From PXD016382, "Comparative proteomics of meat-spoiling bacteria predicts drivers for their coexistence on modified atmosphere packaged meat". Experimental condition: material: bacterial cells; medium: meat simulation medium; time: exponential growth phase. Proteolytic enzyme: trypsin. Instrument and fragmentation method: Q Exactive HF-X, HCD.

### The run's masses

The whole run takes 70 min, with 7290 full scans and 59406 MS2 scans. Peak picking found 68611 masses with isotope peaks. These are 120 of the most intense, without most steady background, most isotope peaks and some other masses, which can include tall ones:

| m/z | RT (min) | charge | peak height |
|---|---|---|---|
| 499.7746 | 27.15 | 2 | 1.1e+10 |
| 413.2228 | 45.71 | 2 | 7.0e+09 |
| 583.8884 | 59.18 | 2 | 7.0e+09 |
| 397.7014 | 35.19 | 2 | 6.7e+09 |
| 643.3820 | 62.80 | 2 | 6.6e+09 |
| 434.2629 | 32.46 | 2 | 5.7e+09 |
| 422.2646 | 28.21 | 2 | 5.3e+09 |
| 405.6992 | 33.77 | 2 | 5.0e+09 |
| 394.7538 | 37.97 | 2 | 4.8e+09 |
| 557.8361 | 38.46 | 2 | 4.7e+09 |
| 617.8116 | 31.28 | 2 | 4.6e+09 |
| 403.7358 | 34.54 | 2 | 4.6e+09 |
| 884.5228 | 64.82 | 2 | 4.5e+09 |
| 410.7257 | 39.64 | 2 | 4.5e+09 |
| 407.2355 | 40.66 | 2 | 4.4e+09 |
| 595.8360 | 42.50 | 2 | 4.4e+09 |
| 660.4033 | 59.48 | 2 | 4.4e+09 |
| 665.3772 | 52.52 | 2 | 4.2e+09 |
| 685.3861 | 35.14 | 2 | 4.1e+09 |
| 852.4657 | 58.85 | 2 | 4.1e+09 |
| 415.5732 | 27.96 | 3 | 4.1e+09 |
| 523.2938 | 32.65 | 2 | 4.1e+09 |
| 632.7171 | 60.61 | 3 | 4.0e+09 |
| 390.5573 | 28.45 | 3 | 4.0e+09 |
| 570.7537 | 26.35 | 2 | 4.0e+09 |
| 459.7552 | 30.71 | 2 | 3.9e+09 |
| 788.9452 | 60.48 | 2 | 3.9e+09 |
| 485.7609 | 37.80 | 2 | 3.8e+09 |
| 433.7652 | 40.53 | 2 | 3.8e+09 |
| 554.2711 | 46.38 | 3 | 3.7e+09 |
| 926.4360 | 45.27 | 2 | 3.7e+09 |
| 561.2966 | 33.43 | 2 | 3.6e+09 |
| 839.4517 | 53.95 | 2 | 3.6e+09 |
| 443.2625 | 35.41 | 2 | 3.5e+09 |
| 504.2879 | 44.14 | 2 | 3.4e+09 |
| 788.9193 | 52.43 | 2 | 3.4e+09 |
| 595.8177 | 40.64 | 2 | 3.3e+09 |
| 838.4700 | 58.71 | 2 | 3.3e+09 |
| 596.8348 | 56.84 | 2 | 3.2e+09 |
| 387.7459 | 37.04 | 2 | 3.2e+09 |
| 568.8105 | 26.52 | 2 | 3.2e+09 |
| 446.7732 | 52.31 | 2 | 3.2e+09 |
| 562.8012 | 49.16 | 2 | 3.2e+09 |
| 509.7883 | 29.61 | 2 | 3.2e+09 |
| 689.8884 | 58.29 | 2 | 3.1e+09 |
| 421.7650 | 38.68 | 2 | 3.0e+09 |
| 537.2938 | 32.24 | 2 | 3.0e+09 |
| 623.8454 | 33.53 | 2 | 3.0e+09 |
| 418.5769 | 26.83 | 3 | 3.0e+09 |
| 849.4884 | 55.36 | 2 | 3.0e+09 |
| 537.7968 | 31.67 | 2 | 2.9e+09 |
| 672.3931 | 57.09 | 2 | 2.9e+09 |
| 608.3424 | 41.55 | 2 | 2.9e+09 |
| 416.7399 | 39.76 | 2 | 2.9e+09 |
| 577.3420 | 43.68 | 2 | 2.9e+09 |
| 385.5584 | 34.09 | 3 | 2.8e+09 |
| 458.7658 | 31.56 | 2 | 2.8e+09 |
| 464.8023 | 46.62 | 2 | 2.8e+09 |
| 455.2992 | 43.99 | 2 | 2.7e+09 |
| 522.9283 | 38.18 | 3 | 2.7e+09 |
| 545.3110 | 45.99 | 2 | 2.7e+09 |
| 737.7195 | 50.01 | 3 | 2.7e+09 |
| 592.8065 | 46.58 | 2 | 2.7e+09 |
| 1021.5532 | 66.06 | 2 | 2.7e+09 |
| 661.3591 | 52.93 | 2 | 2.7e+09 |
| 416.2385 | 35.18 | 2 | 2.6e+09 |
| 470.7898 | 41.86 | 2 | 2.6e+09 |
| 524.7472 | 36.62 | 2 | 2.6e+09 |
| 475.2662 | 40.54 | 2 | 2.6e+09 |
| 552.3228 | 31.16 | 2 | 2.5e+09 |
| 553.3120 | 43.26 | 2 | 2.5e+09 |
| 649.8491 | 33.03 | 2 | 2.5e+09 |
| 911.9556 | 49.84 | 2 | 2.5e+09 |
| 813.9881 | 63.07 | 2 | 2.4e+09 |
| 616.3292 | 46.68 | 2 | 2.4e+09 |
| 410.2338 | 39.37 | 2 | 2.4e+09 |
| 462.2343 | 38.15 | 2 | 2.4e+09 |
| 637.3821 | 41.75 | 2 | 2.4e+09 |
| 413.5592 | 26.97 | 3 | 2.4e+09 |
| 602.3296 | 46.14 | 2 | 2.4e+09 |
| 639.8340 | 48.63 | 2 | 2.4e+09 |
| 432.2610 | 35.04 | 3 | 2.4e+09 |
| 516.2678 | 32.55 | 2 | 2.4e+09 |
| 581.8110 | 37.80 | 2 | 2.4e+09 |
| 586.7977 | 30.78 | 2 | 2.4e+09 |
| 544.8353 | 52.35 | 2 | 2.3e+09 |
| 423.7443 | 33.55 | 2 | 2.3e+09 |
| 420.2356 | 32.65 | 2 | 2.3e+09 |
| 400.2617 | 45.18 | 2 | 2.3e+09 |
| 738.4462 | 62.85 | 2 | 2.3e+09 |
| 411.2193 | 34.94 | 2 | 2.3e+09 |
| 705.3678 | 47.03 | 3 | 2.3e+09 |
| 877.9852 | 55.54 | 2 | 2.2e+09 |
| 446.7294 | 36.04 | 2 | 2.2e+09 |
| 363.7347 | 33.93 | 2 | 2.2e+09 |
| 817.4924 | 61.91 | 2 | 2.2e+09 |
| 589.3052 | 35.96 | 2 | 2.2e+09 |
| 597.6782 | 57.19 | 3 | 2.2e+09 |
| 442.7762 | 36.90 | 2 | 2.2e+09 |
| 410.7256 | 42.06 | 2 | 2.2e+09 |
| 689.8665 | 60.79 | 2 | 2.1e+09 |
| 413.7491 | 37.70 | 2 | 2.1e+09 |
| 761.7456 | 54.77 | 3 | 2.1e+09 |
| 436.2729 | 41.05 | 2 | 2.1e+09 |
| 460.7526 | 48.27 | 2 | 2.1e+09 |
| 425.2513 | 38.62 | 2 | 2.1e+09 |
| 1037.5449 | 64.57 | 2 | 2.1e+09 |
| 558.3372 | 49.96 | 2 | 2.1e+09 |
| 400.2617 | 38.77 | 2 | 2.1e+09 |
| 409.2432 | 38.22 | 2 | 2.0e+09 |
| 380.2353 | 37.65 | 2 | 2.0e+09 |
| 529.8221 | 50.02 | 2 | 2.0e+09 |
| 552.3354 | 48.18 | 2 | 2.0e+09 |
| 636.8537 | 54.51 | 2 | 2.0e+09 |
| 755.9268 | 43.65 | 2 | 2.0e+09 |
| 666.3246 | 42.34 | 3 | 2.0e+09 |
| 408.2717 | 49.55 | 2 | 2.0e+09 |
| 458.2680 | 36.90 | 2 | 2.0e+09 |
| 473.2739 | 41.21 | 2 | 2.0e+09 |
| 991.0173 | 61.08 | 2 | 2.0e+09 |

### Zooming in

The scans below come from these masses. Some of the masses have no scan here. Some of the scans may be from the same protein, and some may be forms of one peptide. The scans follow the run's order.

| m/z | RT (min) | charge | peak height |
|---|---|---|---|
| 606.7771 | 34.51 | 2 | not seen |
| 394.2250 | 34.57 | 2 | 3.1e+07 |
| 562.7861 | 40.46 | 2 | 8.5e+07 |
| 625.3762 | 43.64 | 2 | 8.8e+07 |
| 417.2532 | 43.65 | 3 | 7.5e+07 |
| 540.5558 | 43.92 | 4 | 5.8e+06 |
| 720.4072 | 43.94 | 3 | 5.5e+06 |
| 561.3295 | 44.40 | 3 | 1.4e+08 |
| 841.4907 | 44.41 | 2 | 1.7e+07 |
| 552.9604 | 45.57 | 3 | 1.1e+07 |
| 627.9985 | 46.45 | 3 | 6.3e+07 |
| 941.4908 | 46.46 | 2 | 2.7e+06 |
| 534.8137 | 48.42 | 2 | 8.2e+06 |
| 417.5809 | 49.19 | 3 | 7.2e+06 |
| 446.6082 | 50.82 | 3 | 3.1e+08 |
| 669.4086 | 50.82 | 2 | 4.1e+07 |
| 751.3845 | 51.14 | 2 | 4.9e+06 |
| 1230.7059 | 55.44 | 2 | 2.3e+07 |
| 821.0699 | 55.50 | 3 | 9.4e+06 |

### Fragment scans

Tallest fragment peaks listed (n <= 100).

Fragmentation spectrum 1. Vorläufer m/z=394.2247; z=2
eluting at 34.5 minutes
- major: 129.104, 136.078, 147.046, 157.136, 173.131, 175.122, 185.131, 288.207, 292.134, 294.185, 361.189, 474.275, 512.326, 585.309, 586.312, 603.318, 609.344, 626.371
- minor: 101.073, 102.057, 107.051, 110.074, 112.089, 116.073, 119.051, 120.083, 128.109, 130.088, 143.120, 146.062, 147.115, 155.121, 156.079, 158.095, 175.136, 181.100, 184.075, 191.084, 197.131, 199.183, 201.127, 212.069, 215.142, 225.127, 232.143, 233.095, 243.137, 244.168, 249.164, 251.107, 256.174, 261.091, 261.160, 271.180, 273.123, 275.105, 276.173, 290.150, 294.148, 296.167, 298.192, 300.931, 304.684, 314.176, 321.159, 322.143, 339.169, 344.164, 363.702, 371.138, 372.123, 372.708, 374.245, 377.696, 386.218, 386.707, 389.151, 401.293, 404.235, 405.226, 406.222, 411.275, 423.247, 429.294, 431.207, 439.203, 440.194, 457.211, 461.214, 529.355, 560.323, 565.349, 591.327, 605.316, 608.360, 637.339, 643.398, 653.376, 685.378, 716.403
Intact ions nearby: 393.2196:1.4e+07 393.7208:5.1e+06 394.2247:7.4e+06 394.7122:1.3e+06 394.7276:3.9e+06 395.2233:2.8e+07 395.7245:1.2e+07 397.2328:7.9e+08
Assigned peaks: {"175.122": "y1 +R", "290.150": "y2 +D", "361.189": "y3 +A", "474.275": "y4 +L", "603.318": "y5 +E", "716.403": "y6 +L", "185.131": "b2 +AL", "314.176": "b3 +E", "158.095": "y1-NH3", "273.123": "y2-NH3", "344.164": "y3-NH3", "585.309": "y5-H2O", "296.167": "b3-H2O", "157.136": "a2", "102.057": "immonium E", "112.089": "immonium R-NH3"}
Likeliest peptide: ALELADR, probability 0.95
From: TatD family deoxyribonuclease (CNY62_06120, A0A1D2KFH0)

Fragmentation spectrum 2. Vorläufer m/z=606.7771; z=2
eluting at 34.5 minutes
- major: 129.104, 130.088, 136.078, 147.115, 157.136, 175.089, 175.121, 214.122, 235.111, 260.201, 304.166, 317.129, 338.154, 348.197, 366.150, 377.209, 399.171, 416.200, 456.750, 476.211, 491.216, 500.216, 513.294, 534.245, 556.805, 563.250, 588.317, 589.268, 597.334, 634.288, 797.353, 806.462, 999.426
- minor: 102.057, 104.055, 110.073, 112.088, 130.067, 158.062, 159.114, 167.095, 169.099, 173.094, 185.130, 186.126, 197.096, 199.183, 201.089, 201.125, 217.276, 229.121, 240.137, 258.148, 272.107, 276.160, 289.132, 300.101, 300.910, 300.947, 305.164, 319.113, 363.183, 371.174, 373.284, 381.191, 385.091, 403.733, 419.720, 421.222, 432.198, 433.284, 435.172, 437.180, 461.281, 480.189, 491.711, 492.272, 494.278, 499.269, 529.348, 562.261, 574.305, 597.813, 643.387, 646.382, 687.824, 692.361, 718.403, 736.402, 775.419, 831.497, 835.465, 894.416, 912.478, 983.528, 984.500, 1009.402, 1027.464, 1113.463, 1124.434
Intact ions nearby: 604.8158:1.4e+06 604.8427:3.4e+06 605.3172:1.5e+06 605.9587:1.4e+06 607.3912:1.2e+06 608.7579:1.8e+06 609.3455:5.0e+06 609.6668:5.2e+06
Assigned peaks: {"175.121": "y1 +R", "304.166": "y2 +E", "476.211": "y4 +GD", "563.250": "y5 +S", "634.288": "y6 +A", "797.353": "y7 +Y", "999.426": "y8 +W[+15.9949]", "500.216": "y8^2+", "1113.463": "y9 +N", "214.122": "b2 +VN", "416.200": "b3 +W[+15.9949]", "491.216": "y8-H2O^2+", "491.711": "y8-NH3^2+", "197.096": "b2-NH3", "399.171": "b3-NH3", "186.126": "a2", "102.057": "immonium E", "112.088": "immonium R-NH3", "136.078": "immonium Y"}
Likeliest peptide: VNW[+15.9949]YASGDER, probability 0.90
From: Bacteriocin immunity protein (BTBSAS_260014, A0A2X0S7H9)

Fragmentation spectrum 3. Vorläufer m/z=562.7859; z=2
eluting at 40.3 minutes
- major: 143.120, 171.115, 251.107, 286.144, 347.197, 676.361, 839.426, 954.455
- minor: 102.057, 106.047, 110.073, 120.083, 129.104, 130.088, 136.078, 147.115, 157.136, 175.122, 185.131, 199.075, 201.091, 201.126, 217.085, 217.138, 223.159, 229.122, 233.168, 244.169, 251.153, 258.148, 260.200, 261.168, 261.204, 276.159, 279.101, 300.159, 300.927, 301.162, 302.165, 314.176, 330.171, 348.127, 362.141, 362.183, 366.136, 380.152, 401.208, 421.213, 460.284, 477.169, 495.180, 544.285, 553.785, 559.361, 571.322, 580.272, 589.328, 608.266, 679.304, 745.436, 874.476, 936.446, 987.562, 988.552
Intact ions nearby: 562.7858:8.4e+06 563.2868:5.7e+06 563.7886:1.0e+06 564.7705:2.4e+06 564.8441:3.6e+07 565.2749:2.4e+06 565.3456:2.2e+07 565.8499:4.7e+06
Assigned peaks: {"147.115": "y1 +K", "276.159": "y2 +E", "347.197": "y3 +A", "460.284": "y4 +I", "589.328": "y5 +E", "676.361": "y6 +S", "839.426": "y7 +Y", "954.455": "y8 +D", "171.115": "b2 +GI", "286.144": "b3 +D", "129.104": "y1-H2O", "130.088": "y1-NH3", "330.171": "y3-NH3", "571.322": "y5-H2O", "936.446": "y8-H2O", "143.120": "a2", "258.148": "a3", "553.785": "precursor-H2O^2+", "157.136": "int IA-CO", "185.131": "int IA", "199.075": "int SE-H2O", "201.091": "int AE", "201.126": "int ID-CO", "217.085": "int SE", "229.122": "int ID", "251.107": "int YS", "279.101": "int DY", "314.176": "int EIA", "348.127": "int DYS-H2O", "362.141": "int YSE-H2O", "366.136": "int DYS", "380.152": "int YSE", "401.208": "int SEIA", "495.180": "int DYSE", "102.057": "immonium E", "136.078": "immonium Y"}
Likeliest peptide: GIDYSEIAEK, probability 0.99
From: TatD family deoxyribonuclease (CNY62_06120, A0A1D2KFH0)
Probable second peptide in the scan: HLEADLASIR, charge 2, m/z 562.81; its peaks: y1 175.122, b2 251.153, y5 559.361, y7 745.436, y8 874.476, y9 987.562

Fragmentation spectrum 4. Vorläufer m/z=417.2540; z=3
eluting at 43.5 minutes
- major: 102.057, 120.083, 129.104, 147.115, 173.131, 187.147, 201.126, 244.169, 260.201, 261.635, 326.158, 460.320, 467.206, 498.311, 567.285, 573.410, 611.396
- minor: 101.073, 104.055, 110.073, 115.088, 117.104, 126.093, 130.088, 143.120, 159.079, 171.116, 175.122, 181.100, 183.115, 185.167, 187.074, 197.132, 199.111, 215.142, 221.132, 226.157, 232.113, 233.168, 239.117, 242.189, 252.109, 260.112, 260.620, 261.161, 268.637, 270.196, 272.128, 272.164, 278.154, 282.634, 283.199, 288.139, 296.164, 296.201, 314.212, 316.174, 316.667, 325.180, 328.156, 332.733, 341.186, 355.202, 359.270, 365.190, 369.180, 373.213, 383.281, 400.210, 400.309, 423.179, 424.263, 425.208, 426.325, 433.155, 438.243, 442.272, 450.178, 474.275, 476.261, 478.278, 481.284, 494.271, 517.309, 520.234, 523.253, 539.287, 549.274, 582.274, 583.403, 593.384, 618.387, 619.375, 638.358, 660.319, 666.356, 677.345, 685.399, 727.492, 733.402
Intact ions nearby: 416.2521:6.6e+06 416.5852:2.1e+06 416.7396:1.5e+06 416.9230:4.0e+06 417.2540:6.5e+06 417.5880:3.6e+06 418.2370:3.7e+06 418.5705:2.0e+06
Assigned peaks: {"147.115": "y1 +K", "260.201": "y2 +L", "359.270": "y3 +V", "460.320": "y4 +T", "573.410": "y5 +I", "467.206": "b4", "282.634": "b5^2+ +P", "677.345": "b6 +L", "129.104": "y1-H2O", "130.088": "y1-NH3", "242.189": "y2-H2O", "450.178": "b4-NH3", "660.319": "b6-NH3", "110.073": "immonium H"}
Likeliest peptide: NNHTPLITVLK, probability 0.99
From: Bacteriocin immunity protein (BTBSAS_260014, A0A2X0S7H9)

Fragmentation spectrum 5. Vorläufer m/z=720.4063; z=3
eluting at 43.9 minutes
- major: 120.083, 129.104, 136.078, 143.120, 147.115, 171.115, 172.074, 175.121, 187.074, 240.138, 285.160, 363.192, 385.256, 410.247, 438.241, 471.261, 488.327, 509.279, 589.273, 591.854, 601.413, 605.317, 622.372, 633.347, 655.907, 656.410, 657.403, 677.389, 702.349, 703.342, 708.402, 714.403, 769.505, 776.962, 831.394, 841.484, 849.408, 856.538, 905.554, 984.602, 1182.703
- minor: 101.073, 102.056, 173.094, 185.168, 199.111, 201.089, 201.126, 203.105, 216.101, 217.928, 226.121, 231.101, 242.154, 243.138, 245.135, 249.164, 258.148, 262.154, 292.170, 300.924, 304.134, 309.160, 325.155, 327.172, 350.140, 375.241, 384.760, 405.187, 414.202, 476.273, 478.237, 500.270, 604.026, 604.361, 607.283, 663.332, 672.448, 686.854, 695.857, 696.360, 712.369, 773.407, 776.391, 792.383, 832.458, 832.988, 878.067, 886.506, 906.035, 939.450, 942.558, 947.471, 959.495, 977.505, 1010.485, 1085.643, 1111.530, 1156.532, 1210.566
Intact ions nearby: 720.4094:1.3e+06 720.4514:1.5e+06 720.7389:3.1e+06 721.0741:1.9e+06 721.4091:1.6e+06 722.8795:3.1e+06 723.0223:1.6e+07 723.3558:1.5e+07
Assigned peaks: {"175.121": "y1 +R", "262.154": "y2 +S", "375.241": "y3 +L", "488.327": "y4 +I", "601.413": "y5 +L", "672.448": "y6 +A", "769.505": "y7 +P", "385.256": "y7^2+", "856.538": "y8 +S", "984.602": "y9 +Q", "1085.643": "y10 +T", "1182.703": "y11 +P", "591.854": "y11^2+", "655.907": "y12^2+ +K", "776.962": "y14^2+ +LE", "841.484": "y15^2+ +E", "604.026": "y16^3+ +K", "677.389": "y18^3+ +GY", "187.074": "b2 +EG", "350.140": "b3 +Y", "478.237": "b4 +K", "607.283": "b5 +E", "849.408": "b7 +LE", "977.505": "b8 +K", "695.857": "b12^2+", "589.273": "b5-H2O", "702.349": "b6-H2O", "703.342": "b6-NH3", "831.394": "b7-H2O", "959.495": "b8-H2O", "686.854": "b12-H2O^2+", "102.056": "a1", "714.403": "precursor-H2O^3+", "171.115": "int PT-CO", "199.111": "int PT", "201.126": "int LS", "216.101": "int QS", "240.138": "int KE-H2O", "243.138": "int EL", "258.148": "int KE", "292.170": "int YK", "309.160": "int PTQ-H2O", "327.172": "int PTQ", "414.202": "int PTQS", "101.073": "immonium Q", "136.078": "immonium Y", "604.361": "y16^3+ 13C", "656.410": "y12^2+ 13C", "696.360": "b12^2+ 13C"}
Likeliest peptide: EGYKELEKPTQSPALILSR, probability 0.99
From: Bacteriocin immunity protein (BTBSAS_260014, A0A2X0S7H9)

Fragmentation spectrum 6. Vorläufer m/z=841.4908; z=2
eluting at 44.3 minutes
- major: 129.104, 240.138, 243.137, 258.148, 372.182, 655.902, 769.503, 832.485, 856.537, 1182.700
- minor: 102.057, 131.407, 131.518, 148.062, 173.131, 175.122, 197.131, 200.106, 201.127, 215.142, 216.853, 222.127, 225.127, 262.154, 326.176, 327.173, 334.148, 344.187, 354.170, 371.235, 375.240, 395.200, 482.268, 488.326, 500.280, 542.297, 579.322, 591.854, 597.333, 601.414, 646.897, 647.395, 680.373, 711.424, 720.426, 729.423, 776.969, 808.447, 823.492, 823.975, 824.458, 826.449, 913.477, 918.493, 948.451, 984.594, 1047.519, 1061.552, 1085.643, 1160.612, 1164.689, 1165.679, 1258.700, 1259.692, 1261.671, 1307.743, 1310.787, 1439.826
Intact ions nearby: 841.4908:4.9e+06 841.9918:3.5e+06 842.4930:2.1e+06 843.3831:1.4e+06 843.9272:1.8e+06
Compared with scan 5, the neutral mass is about 477.23 Da lighter. Recurring here: that scan's y7, y8, y9, y10, y11, y11^2+, y12^2+ and y14^2+. Shifted by that mass: scan 5's b7 to 372.182 (b3 here), b8 to 500.280 (b4 here).
Assigned peaks: {"175.122": "y1 +R", "262.154": "y2 +S", "375.240": "y3 +L", "488.326": "y4 +I", "601.414": "y5 +L", "769.503": "y7 +PA", "856.537": "y8 +S", "984.594": "y9 +Q", "1085.643": "y10 +T", "1182.700": "y11 +P", "591.854": "y11^2+", "1310.787": "y12 +K", "655.902": "y12^2+", "720.426": "y13^2+ +E", "776.969": "y14^2+ +L", "243.137": "b2 +EL", "372.182": "b3 +E", "500.280": "b4 +K", "597.333": "b5 +P", "826.449": "b7 +TQ", "913.477": "b8 +S", "1307.743": "b12", "1164.689": "y11-H2O", "1165.679": "y11-NH3", "646.897": "y12-H2O^2+", "647.395": "y12-NH3^2+", "711.424": "y13-H2O^2+", "225.127": "b2-H2O", "354.170": "b3-H2O", "482.268": "b4-H2O", "579.322": "b5-H2O", "680.373": "b6-H2O", "102.057": "a1", "215.142": "a2", "344.187": "a3", "832.485": "precursor-H2O^2+", "173.131": "int LS-CO", "201.127": "int LS", "240.138": "int EK-H2O", "258.148": "int EK", "327.173": "int PTQ", "371.235": "int LEK"}
Likeliest peptide: ELEKPTQSPALILSR, probability 0.99
From: Bacteriocin immunity protein (BTBSAS_260014, A0A2X0S7H9)

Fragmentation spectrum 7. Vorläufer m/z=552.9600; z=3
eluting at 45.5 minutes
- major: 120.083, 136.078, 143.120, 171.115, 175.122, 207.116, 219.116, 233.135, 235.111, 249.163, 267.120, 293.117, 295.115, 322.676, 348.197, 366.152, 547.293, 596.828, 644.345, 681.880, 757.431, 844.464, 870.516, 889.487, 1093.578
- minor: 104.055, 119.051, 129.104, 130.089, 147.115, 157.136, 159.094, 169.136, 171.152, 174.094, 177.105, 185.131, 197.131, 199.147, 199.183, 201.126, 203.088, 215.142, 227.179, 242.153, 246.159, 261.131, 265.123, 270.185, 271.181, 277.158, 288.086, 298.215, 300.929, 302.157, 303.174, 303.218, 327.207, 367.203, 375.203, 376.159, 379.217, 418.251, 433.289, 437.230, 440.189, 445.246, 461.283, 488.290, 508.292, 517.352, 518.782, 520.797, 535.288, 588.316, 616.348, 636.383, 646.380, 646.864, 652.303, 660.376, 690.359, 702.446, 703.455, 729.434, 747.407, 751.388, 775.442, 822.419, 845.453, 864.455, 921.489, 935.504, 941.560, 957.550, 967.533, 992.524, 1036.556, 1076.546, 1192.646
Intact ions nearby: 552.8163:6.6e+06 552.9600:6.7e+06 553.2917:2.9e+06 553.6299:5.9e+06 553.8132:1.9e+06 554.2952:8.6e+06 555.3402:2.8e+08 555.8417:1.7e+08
Assigned peaks: {"175.122": "y1 +R", "303.218": "y2 +K", "517.352": "y4 +TI", "775.442": "y6 +EE", "889.487": "y7 +N", "445.246": "y7^2+", "1036.556": "y8 +F", "518.782": "y8^2+", "1093.578": "y9 +G", "547.293": "y9^2+", "1192.646": "y10 +V", "596.828": "y10^2+", "681.880": "y12^2+ +AV", "747.407": "y13^2+ +M", "295.115": "b2 +YM", "366.152": "b3 +A", "757.431": "y6-H2O", "379.217": "y6-H2O^2+", "1076.546": "y9-NH3", "588.316": "y10-NH3^2+", "267.120": "a2", "270.185": "int AVV", "302.157": "int MAV", "327.207": "int AVVG", "104.055": "immonium M", "120.083": "immonium F", "136.078": "immonium Y"}
Likeliest peptide: YMAVVGFNEETIKR, probability 0.99
From: TatD family deoxyribonuclease (CNY62_06120, A0A1D2KFH0)

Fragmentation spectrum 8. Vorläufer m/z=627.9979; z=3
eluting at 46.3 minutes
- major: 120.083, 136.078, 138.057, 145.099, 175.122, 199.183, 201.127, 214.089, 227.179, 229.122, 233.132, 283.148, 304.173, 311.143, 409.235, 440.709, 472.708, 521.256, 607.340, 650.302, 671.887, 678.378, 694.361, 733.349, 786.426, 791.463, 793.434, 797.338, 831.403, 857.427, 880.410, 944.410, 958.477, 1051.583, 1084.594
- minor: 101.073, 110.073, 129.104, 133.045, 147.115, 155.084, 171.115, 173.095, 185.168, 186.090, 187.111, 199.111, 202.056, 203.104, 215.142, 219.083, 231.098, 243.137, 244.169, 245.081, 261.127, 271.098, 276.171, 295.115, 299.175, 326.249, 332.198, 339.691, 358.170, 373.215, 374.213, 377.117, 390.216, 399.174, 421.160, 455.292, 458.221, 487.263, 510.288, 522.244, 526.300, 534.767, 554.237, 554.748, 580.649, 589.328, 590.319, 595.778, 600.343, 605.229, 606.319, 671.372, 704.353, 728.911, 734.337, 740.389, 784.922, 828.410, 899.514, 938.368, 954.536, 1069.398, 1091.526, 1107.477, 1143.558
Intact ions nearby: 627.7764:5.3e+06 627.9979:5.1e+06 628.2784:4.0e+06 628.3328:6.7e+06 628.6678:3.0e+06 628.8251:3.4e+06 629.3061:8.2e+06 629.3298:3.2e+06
Assigned peaks: {"175.122": "y1 +R", "409.235": "y3 +PH", "510.288": "y4 +T", "607.340": "y5 +P", "304.173": "y5^2+", "678.378": "y6 +A", "339.691": "y6^2+", "791.463": "y7 +L", "954.536": "y8 +Y", "1051.583": "y9 +P", "526.300": "y9^2+", "828.410": "y14^2+", "227.179": "b2 +LL", "326.249": "b3 +V", "455.292": "b4 +E", "671.372": "b6 +TD", "831.403": "b7 +C[+57.0215]", "1091.526": "b9 +PY", "589.328": "y5-H2O", "590.319": "y5-NH3", "199.183": "a2", "374.213": "int PYL", "377.117": "int TDC[+57.0215]", "421.160": "int C[+57.0215]PY", "110.073": "immonium H", "133.045": "immonium C(cam)", "136.078": "immonium Y"}
Likeliest peptide: LLVETDC[+57.0215]PYLAPTPHR, probability 0.99
From: TatD family deoxyribonuclease (CNY62_06120, A0A1D2KFH0)
Probable second peptide in the scan: FYFM[+15.9949]EMNTR, charge 2, m/z 627.78; its peaks: y2 276.171, b2 311.143, y3 390.216, y4 521.256, y5 650.302, y6 797.338, y7 944.410, y8 1107.477

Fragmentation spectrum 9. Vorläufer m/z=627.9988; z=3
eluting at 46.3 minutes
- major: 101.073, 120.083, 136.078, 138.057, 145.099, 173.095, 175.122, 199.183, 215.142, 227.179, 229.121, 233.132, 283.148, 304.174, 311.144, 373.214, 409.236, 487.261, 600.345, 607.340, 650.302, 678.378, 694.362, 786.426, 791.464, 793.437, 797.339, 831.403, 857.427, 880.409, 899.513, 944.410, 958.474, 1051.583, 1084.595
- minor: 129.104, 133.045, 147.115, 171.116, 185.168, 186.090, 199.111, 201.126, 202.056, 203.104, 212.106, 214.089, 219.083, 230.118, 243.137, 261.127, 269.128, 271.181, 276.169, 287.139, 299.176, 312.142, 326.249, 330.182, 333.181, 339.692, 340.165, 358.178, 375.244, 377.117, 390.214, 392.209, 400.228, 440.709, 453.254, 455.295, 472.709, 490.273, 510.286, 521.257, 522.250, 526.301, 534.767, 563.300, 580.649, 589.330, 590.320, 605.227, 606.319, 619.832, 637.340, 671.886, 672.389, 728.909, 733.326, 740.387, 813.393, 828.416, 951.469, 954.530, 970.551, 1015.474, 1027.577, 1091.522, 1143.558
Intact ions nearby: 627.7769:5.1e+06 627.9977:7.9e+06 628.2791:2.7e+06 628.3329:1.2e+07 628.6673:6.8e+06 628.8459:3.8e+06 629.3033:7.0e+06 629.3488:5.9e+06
Same precursor as scan 8 and at about the same time. Recurring here: that scan's y5, y5^2+, y6, y6^2+, y7, y8, y9 and y14^2+.
Assigned peaks: {"175.122": "y1 +R", "409.236": "y3 +PH", "510.286": "y4 +T", "607.340": "y5 +P", "304.174": "y5^2+", "678.378": "y6 +A", "339.692": "y6^2+", "791.464": "y7 +L", "954.530": "y8 +Y", "1051.583": "y9 +P", "828.416": "y14^2+", "227.179": "b2 +LL", "326.249": "b3 +V", "455.295": "b4 +E", "831.403": "b7 +TDC[+57.0215]", "1091.522": "b9 +PY", "392.209": "y3-NH3", "589.330": "y5-H2O", "813.393": "b7-H2O", "199.183": "a2", "377.117": "int TDC[+57.0215]", "133.045": "immonium C(cam)", "136.078": "immonium Y"}
Likeliest peptide: LLVETDC[+57.0215]PYLAPTPHR, probability 0.99
From: TatD family deoxyribonuclease (CNY62_06120, A0A1D2KFH0)
Probable second peptide in the scan: TAGGAIWLNPEK, charge 2, m/z 628.85; its peaks: y1 147.115, b2 173.095, b3 230.118, b4 287.139, b5 358.178, y3 373.214, y4 487.261, y5 600.345, y6 786.426, y7 899.513, y8 970.551, y9 1027.577, y10 1084.595

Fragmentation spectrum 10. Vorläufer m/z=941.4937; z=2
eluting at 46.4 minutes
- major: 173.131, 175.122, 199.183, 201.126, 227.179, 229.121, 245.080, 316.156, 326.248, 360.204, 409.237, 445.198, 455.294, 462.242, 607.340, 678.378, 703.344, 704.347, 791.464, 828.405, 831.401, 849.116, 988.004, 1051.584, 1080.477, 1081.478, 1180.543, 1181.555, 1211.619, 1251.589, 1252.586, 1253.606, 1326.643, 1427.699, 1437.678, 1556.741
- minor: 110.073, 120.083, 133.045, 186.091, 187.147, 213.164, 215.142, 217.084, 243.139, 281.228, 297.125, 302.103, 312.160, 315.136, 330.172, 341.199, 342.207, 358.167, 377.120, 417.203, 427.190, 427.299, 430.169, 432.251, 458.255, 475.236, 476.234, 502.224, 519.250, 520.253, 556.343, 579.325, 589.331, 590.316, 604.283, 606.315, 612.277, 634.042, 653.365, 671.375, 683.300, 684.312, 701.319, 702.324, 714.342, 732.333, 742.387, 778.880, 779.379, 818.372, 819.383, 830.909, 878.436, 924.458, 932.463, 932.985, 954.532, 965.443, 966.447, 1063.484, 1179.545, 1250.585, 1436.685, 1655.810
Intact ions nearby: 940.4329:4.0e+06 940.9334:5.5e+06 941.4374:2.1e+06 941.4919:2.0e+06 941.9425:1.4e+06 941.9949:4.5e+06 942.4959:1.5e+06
The same neutral mass as scan 8, at another charge and at about the same time. Recurring here: scan 8's y1, y3, y5, y6, y7, y8, y9 and y14^2+.
Assigned peaks: {"175.122": "y1 +R", "409.237": "y3 +PH", "607.340": "y5 +PT", "678.378": "y6 +A", "791.464": "y7 +L", "954.532": "y8 +Y", "1051.584": "y9 +P", "1211.619": "y10 +C[+57.0215]", "606.315": "y10^2+", "1326.643": "y11 +D", "1427.699": "y12 +T", "1556.741": "y13 +E", "778.880": "y13^2+", "1655.810": "y14 +V", "828.405": "y14^2+", "227.179": "b2 +LL", "326.248": "b3 +V", "455.294": "b4 +E", "556.343": "b5 +T", "671.375": "b6 +D", "831.401": "b7 +C[+57.0215]", "589.331": "y5-H2O", "590.316": "y5-NH3", "653.365": "b6-H2O", "199.183": "a2", "427.299": "a4", "932.985": "precursor-NH3^2+", "201.126": "int VE-CO", "213.164": "int LV", "217.084": "int TD", "229.121": "int VE", "312.160": "int VET-H2O", "330.172": "int VET", "342.207": "int LVE", "377.120": "int TDC[+57.0215]", "445.198": "int VETD", "110.073": "immonium H", "133.045": "immonium C(cam)", "779.379": "y13^2+ 13C"}
Likeliest peptide: LLVETDC[+57.0215]PYLAPTPHR, probability 0.99
From: TatD family deoxyribonuclease (CNY62_06120, A0A1D2KFH0)

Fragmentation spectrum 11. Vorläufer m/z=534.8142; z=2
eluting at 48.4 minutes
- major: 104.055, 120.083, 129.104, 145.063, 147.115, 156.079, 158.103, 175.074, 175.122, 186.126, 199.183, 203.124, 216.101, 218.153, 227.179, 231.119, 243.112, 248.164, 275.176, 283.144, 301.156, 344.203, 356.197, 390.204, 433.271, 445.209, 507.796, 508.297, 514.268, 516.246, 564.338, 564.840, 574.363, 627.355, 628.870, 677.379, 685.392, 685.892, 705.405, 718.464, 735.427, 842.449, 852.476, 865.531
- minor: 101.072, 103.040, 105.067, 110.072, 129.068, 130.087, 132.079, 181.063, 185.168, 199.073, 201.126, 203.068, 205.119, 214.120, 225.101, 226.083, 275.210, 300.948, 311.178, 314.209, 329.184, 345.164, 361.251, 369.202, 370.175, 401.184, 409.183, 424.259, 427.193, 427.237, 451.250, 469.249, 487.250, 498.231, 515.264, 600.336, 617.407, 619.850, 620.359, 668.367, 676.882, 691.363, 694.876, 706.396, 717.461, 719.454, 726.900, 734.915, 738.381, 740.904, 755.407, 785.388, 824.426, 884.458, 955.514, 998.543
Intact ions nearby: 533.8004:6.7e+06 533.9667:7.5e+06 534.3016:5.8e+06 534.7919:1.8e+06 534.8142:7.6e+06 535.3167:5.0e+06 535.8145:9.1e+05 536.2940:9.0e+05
Assigned peaks: {"156.079": "y1 +H", "243.112": "y2 +S", "356.197": "y3 +L", "427.237": "y4 +A", "514.268": "y5 +S", "627.355": "y6 +L", "842.449": "y8 +SQ", "227.179": "b2 +LL", "314.209": "b3 +S", "225.101": "y2-H2O", "738.381": "y7-NH3", "369.202": "y7-H2O^2+", "424.259": "b4-H2O", "199.183": "a2", "311.178": "int LSQ-H2O", "329.184": "int LSQ", "101.072": "immonium Q", "110.072": "immonium H"}
Likeliest peptide: LLSQLSALSH, probability 0.99
From: Bacteriocin immunity protein (BTBSAS_260014, A0A2X0S7H9)

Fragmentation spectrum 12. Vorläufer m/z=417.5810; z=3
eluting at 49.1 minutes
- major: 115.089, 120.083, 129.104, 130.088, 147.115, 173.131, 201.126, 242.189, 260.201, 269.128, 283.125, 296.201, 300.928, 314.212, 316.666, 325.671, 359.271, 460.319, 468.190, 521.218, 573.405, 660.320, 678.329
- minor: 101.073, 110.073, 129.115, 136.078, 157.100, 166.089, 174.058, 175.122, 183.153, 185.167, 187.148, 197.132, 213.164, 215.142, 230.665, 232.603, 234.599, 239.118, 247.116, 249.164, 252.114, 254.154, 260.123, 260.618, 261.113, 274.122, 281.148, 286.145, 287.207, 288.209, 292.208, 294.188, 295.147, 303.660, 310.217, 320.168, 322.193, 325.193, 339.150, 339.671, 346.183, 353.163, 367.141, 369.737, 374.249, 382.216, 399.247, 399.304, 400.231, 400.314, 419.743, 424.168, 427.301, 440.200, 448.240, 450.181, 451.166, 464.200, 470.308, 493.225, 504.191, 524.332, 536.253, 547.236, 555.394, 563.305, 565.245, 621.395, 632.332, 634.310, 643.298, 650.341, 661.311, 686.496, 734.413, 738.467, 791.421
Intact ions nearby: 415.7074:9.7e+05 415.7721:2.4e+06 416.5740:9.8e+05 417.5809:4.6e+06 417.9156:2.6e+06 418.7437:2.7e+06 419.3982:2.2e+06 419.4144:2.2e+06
Relative to scan 4, the neutral mass is about 0.98 Da heavier. The peaks in common include scan 4's y1, y2, y3, y4 and y5. Moved by the same mass, divided by the ion's charge: scan 4's b4 to 468.190, b5^2+ to 283.125, b6 to 678.329.
Assigned peaks: {"147.115": "y1 +K", "260.201": "y2 +L", "359.271": "y3 +V", "460.319": "y4 +T", "230.665": "y4^2+", "573.405": "y5 +I", "287.207": "y5^2+", "686.496": "y6 +L", "367.141": "b3 +N[+0.9840]NH", "468.190": "b4 +T", "234.599": "b4^2+", "565.245": "b5 +P", "283.125": "b5^2+", "678.329": "b6 +L", "339.671": "b6^2+", "791.421": "b7 +I", "129.104": "y1-H2O", "130.088": "y1-NH3", "242.189": "y2-H2O", "555.394": "y5-H2O", "450.181": "b4-H2O", "451.166": "b4-NH3", "547.236": "b5-H2O", "274.122": "b5-H2O^2+", "660.320": "b6-H2O", "339.150": "a3", "173.131": "int TV-CO", "185.167": "int VL-CO", "187.148": "int IT-CO", "197.132": "int IT-H2O", "201.126": "int TV", "213.164": "int VL", "215.142": "int IT", "239.118": "int HT", "252.114": "int NH", "296.201": "int ITV-H2O", "314.212": "int ITV", "353.163": "int NHT", "427.301": "int LITV", "110.073": "immonium H"}
Likeliest peptide: N[+0.9840]NHTPLITVLK, probability 0.75; alternatively NN[+0.9840]HTPLITVLK, probability 0.25
Localization is not certain.
From: Bacteriocin immunity protein (BTBSAS_260014, A0A2X0S7H9)

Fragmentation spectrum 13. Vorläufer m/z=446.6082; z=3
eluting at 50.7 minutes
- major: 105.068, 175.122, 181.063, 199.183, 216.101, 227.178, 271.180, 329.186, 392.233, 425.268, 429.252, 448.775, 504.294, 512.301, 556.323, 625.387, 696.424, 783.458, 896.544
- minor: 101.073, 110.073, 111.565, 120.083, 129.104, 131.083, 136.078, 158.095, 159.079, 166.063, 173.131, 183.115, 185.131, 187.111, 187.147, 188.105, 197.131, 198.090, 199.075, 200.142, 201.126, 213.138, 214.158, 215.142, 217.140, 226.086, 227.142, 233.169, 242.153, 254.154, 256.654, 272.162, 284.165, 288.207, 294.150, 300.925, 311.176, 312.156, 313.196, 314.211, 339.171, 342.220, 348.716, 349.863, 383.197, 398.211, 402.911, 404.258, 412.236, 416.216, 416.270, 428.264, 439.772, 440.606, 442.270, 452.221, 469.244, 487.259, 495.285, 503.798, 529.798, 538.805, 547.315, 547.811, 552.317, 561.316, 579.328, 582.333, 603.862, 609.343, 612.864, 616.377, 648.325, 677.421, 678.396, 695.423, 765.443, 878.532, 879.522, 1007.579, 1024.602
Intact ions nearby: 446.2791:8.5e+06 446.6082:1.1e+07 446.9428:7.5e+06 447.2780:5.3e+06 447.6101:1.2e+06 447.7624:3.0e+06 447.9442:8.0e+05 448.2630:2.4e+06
Against scan 11, the neutral mass is about 269.19 Da heavier. The peaks in common include scan 11's b2 and b3. Moved by the same mass: that scan's y1 to 425.268 (y3 here), y2 to 512.301 (y4 here), y3 to 625.387 (y5 here), y4 to 696.424 (y6 here), y5 to 783.458 (y7 here).
Assigned peaks: {"175.122": "y1 +R", "288.207": "y2 +I", "425.268": "y3 +H", "213.138": "y3^2+", "512.301": "y4 +S", "256.654": "y4^2+", "625.387": "y5 +L", "313.196": "y5^2+", "696.424": "y6 +A", "348.716": "y6^2+", "783.458": "y7 +S", "392.233": "y7^2+", "896.544": "y8 +L", "448.775": "y8^2+", "1024.602": "y9 +Q", "556.323": "y10^2+ +S", "612.864": "y11^2+ +L", "227.178": "b2 +LL", "314.211": "b3 +S", "442.270": "b4 +Q", "158.095": "y1-NH3", "271.180": "y2-NH3", "765.443": "y7-H2O", "878.532": "y8-H2O", "879.522": "y8-NH3", "439.772": "y8-H2O^2+", "1007.579": "y9-NH3", "503.798": "y9-H2O^2+", "504.294": "y9-NH3^2+", "547.315": "y10-H2O^2+", "547.811": "y10-NH3^2+", "603.862": "y11-H2O^2+", "695.423": "b7-H2O", "199.183": "a2", "440.606": "precursor-H2O^3+", "131.083": "int SA-CO", "159.079": "int SA", "173.131": "int LS-CO", "183.115": "int LS-H2O", "185.131": "int AL", "188.105": "int SQ-CO", "198.090": "int SQ-H2O", "201.126": "int LS", "214.158": "int QL-CO", "216.101": "int SQ", "242.153": "int QL", "254.154": "int LSA-H2O", "272.162": "int LSA", "311.176": "int LSQ-H2O", "329.186": "int LSQ", "101.073": "immonium Q", "110.073": "immonium H"}
Likeliest peptide: LLSQLSALSHIR, probability 0.99
From: Bacteriocin immunity protein (BTBSAS_260014, A0A2X0S7H9)

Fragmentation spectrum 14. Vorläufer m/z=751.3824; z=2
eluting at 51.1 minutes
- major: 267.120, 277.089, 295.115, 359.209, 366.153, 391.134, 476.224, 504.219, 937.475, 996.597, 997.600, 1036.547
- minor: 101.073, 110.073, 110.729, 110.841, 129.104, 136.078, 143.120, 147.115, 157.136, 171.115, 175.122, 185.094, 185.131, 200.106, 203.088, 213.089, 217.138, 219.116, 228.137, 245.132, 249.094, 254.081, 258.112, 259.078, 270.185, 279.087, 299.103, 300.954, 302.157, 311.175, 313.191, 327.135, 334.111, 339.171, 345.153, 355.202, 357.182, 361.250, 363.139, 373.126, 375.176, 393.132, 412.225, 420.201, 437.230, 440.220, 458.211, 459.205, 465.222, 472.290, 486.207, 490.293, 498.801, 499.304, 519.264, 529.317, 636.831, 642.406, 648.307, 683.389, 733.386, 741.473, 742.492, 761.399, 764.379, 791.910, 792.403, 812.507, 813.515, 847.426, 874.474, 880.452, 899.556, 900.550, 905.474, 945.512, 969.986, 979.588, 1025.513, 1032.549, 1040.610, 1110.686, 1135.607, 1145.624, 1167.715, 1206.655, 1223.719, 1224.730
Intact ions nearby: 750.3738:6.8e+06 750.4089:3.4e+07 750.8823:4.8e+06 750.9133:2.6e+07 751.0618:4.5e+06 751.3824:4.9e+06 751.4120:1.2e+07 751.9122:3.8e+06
Assigned peaks: {"147.115": "y1 +K", "361.250": "y3 +TI", "490.293": "y4 +E", "733.386": "y6 +NE", "880.452": "y7 +F", "937.475": "y8 +G", "1036.547": "y9 +V", "1135.607": "y10 +V", "1206.655": "y11 +A", "295.115": "b2 +YM", "366.153": "b3 +A", "465.222": "b4 +V", "129.104": "y1-H2O", "267.120": "a2", "437.230": "a4", "136.078": "immonium Y"}
Likeliest peptide: YMAVVGFNEETIK selected as M+1, probability 0.99
From: TatD family deoxyribonuclease (CNY62_06120, A0A1D2KFH0)

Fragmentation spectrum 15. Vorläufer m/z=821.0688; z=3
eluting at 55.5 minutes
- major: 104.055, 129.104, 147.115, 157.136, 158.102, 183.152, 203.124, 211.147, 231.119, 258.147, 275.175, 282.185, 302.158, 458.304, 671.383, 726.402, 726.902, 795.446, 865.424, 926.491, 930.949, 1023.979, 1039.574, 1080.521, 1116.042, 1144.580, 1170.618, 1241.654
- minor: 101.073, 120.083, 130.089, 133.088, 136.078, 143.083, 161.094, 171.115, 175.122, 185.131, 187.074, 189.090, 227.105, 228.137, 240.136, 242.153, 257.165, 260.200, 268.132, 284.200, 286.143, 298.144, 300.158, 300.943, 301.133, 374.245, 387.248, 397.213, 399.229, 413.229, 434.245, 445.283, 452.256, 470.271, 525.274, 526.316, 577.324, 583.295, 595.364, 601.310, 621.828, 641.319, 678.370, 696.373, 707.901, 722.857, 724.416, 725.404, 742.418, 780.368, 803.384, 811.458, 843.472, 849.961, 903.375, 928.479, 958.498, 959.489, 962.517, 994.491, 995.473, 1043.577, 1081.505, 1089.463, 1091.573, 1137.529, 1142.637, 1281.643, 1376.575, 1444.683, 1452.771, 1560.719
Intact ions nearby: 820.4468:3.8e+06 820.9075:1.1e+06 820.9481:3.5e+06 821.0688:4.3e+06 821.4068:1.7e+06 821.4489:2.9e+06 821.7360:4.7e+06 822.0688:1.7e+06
Assigned peaks: {"147.115": "y1 +K", "275.175": "y2 +Q", "374.245": "y3 +V", "445.283": "y4 +A", "671.383": "y6 +PE", "742.418": "y7 +A", "843.472": "y8 +T", "958.498": "y9 +D", "1144.580": "y10 +W", "1281.643": "y11 +H", "641.319": "y11^2+", "722.857": "y12^2+ +Y", "780.368": "y13^2+ +D", "865.424": "y15^2+ +GL", "930.949": "y16^2+ +M", "995.473": "y17^2+ +E", "1023.979": "y18^2+ +G", "1080.521": "y19^2+ +L", "1116.042": "y20^2+ +A", "231.119": "b2 +MV", "302.158": "b3 +A", "601.310": "b6 +LGE", "129.104": "y1-H2O", "130.089": "y1-NH3", "257.165": "y2-H2O", "258.147": "y2-NH3", "724.416": "y7-H2O", "413.229": "y8-H2O^2+", "583.295": "b6-H2O", "203.124": "a2", "157.136": "int AL-CO", "171.115": "int VA", "185.131": "int AL", "187.074": "int GE", "227.105": "int PE", "228.137": "int VQ", "242.153": "int ALG", "284.200": "int VAL", "286.143": "int GLD", "298.144": "int APE", "300.158": "int LGE", "301.133": "int YH", "397.213": "int PEAV", "525.274": "int PEAVQ", "101.073": "immonium Q", "104.055": "immonium M", "136.078": "immonium Y"}
Likeliest peptide: MVALGEMGLDYHWDTAPEAVQK, probability 0.99
From: TatD family deoxyribonuclease (CNY62_06120, A0A1D2KFH0)

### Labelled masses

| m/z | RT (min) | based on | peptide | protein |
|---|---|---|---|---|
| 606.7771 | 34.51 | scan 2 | VNW[+15.9949]YASGDER | Bacteriocin immunity protein (A0A2X0S7H9) |
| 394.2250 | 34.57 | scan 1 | ALELADR | TatD family deoxyribonuclease (A0A1D2KFH0) |
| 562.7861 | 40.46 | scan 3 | GIDYSEIAEK | TatD family deoxyribonuclease (A0A1D2KFH0) |
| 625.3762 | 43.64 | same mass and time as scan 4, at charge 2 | NNHTPLITVLK | Bacteriocin immunity protein (A0A2X0S7H9) |
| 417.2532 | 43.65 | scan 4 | NNHTPLITVLK | Bacteriocin immunity protein (A0A2X0S7H9) |
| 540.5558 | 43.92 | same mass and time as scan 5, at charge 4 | EGYKELEKPTQSPALILSR | Bacteriocin immunity protein (A0A2X0S7H9) |
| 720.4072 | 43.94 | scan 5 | EGYKELEKPTQSPALILSR | Bacteriocin immunity protein (A0A2X0S7H9) |
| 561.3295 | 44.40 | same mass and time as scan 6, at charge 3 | ELEKPTQSPALILSR | Bacteriocin immunity protein (A0A2X0S7H9) |
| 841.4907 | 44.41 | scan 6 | ELEKPTQSPALILSR | Bacteriocin immunity protein (A0A2X0S7H9) |
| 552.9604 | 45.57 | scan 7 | YMAVVGFNEETIKR | TatD family deoxyribonuclease (A0A1D2KFH0) |
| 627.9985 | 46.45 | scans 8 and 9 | LLVETDC[+57.0215]PYLAPTPHR | TatD family deoxyribonuclease (A0A1D2KFH0) |
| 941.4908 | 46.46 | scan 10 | LLVETDC[+57.0215]PYLAPTPHR | TatD family deoxyribonuclease (A0A1D2KFH0) |
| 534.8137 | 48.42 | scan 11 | LLSQLSALSH | Bacteriocin immunity protein (A0A2X0S7H9) |
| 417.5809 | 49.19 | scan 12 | N[+0.9840]NHTPLITVLK (site uncertain) | Bacteriocin immunity protein (A0A2X0S7H9) |
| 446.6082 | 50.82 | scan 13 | LLSQLSALSHIR | Bacteriocin immunity protein (A0A2X0S7H9) |
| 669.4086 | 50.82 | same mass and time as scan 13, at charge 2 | LLSQLSALSHIR | Bacteriocin immunity protein (A0A2X0S7H9) |
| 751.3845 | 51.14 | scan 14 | YMAVVGFNEETIK selected as M+1 | TatD family deoxyribonuclease (A0A1D2KFH0) |
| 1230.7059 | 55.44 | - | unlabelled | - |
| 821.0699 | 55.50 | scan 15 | MVALGEMGLDYHWDTAPEAVQK | TatD family deoxyribonuclease (A0A1D2KFH0) |

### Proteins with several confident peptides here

- Scans 1, 3, 7, 8, 9, 10, 14 and 15: 6 peptides of TatD family deoxyribonuclease (CNY62_06120, A0A1D2KFH0). These scans cover residues 32-52, 87-108, 198-213 and 234-243 of its 258 residues.
- Scans 2, 4, 5, 6, 11, 12 and 13: 6 peptides of Bacteriocin immunity protein (BTBSAS_260014, A0A2X0S7H9). These scans cover residues 2-11, 29-58 and 81-92 of its 95 residues.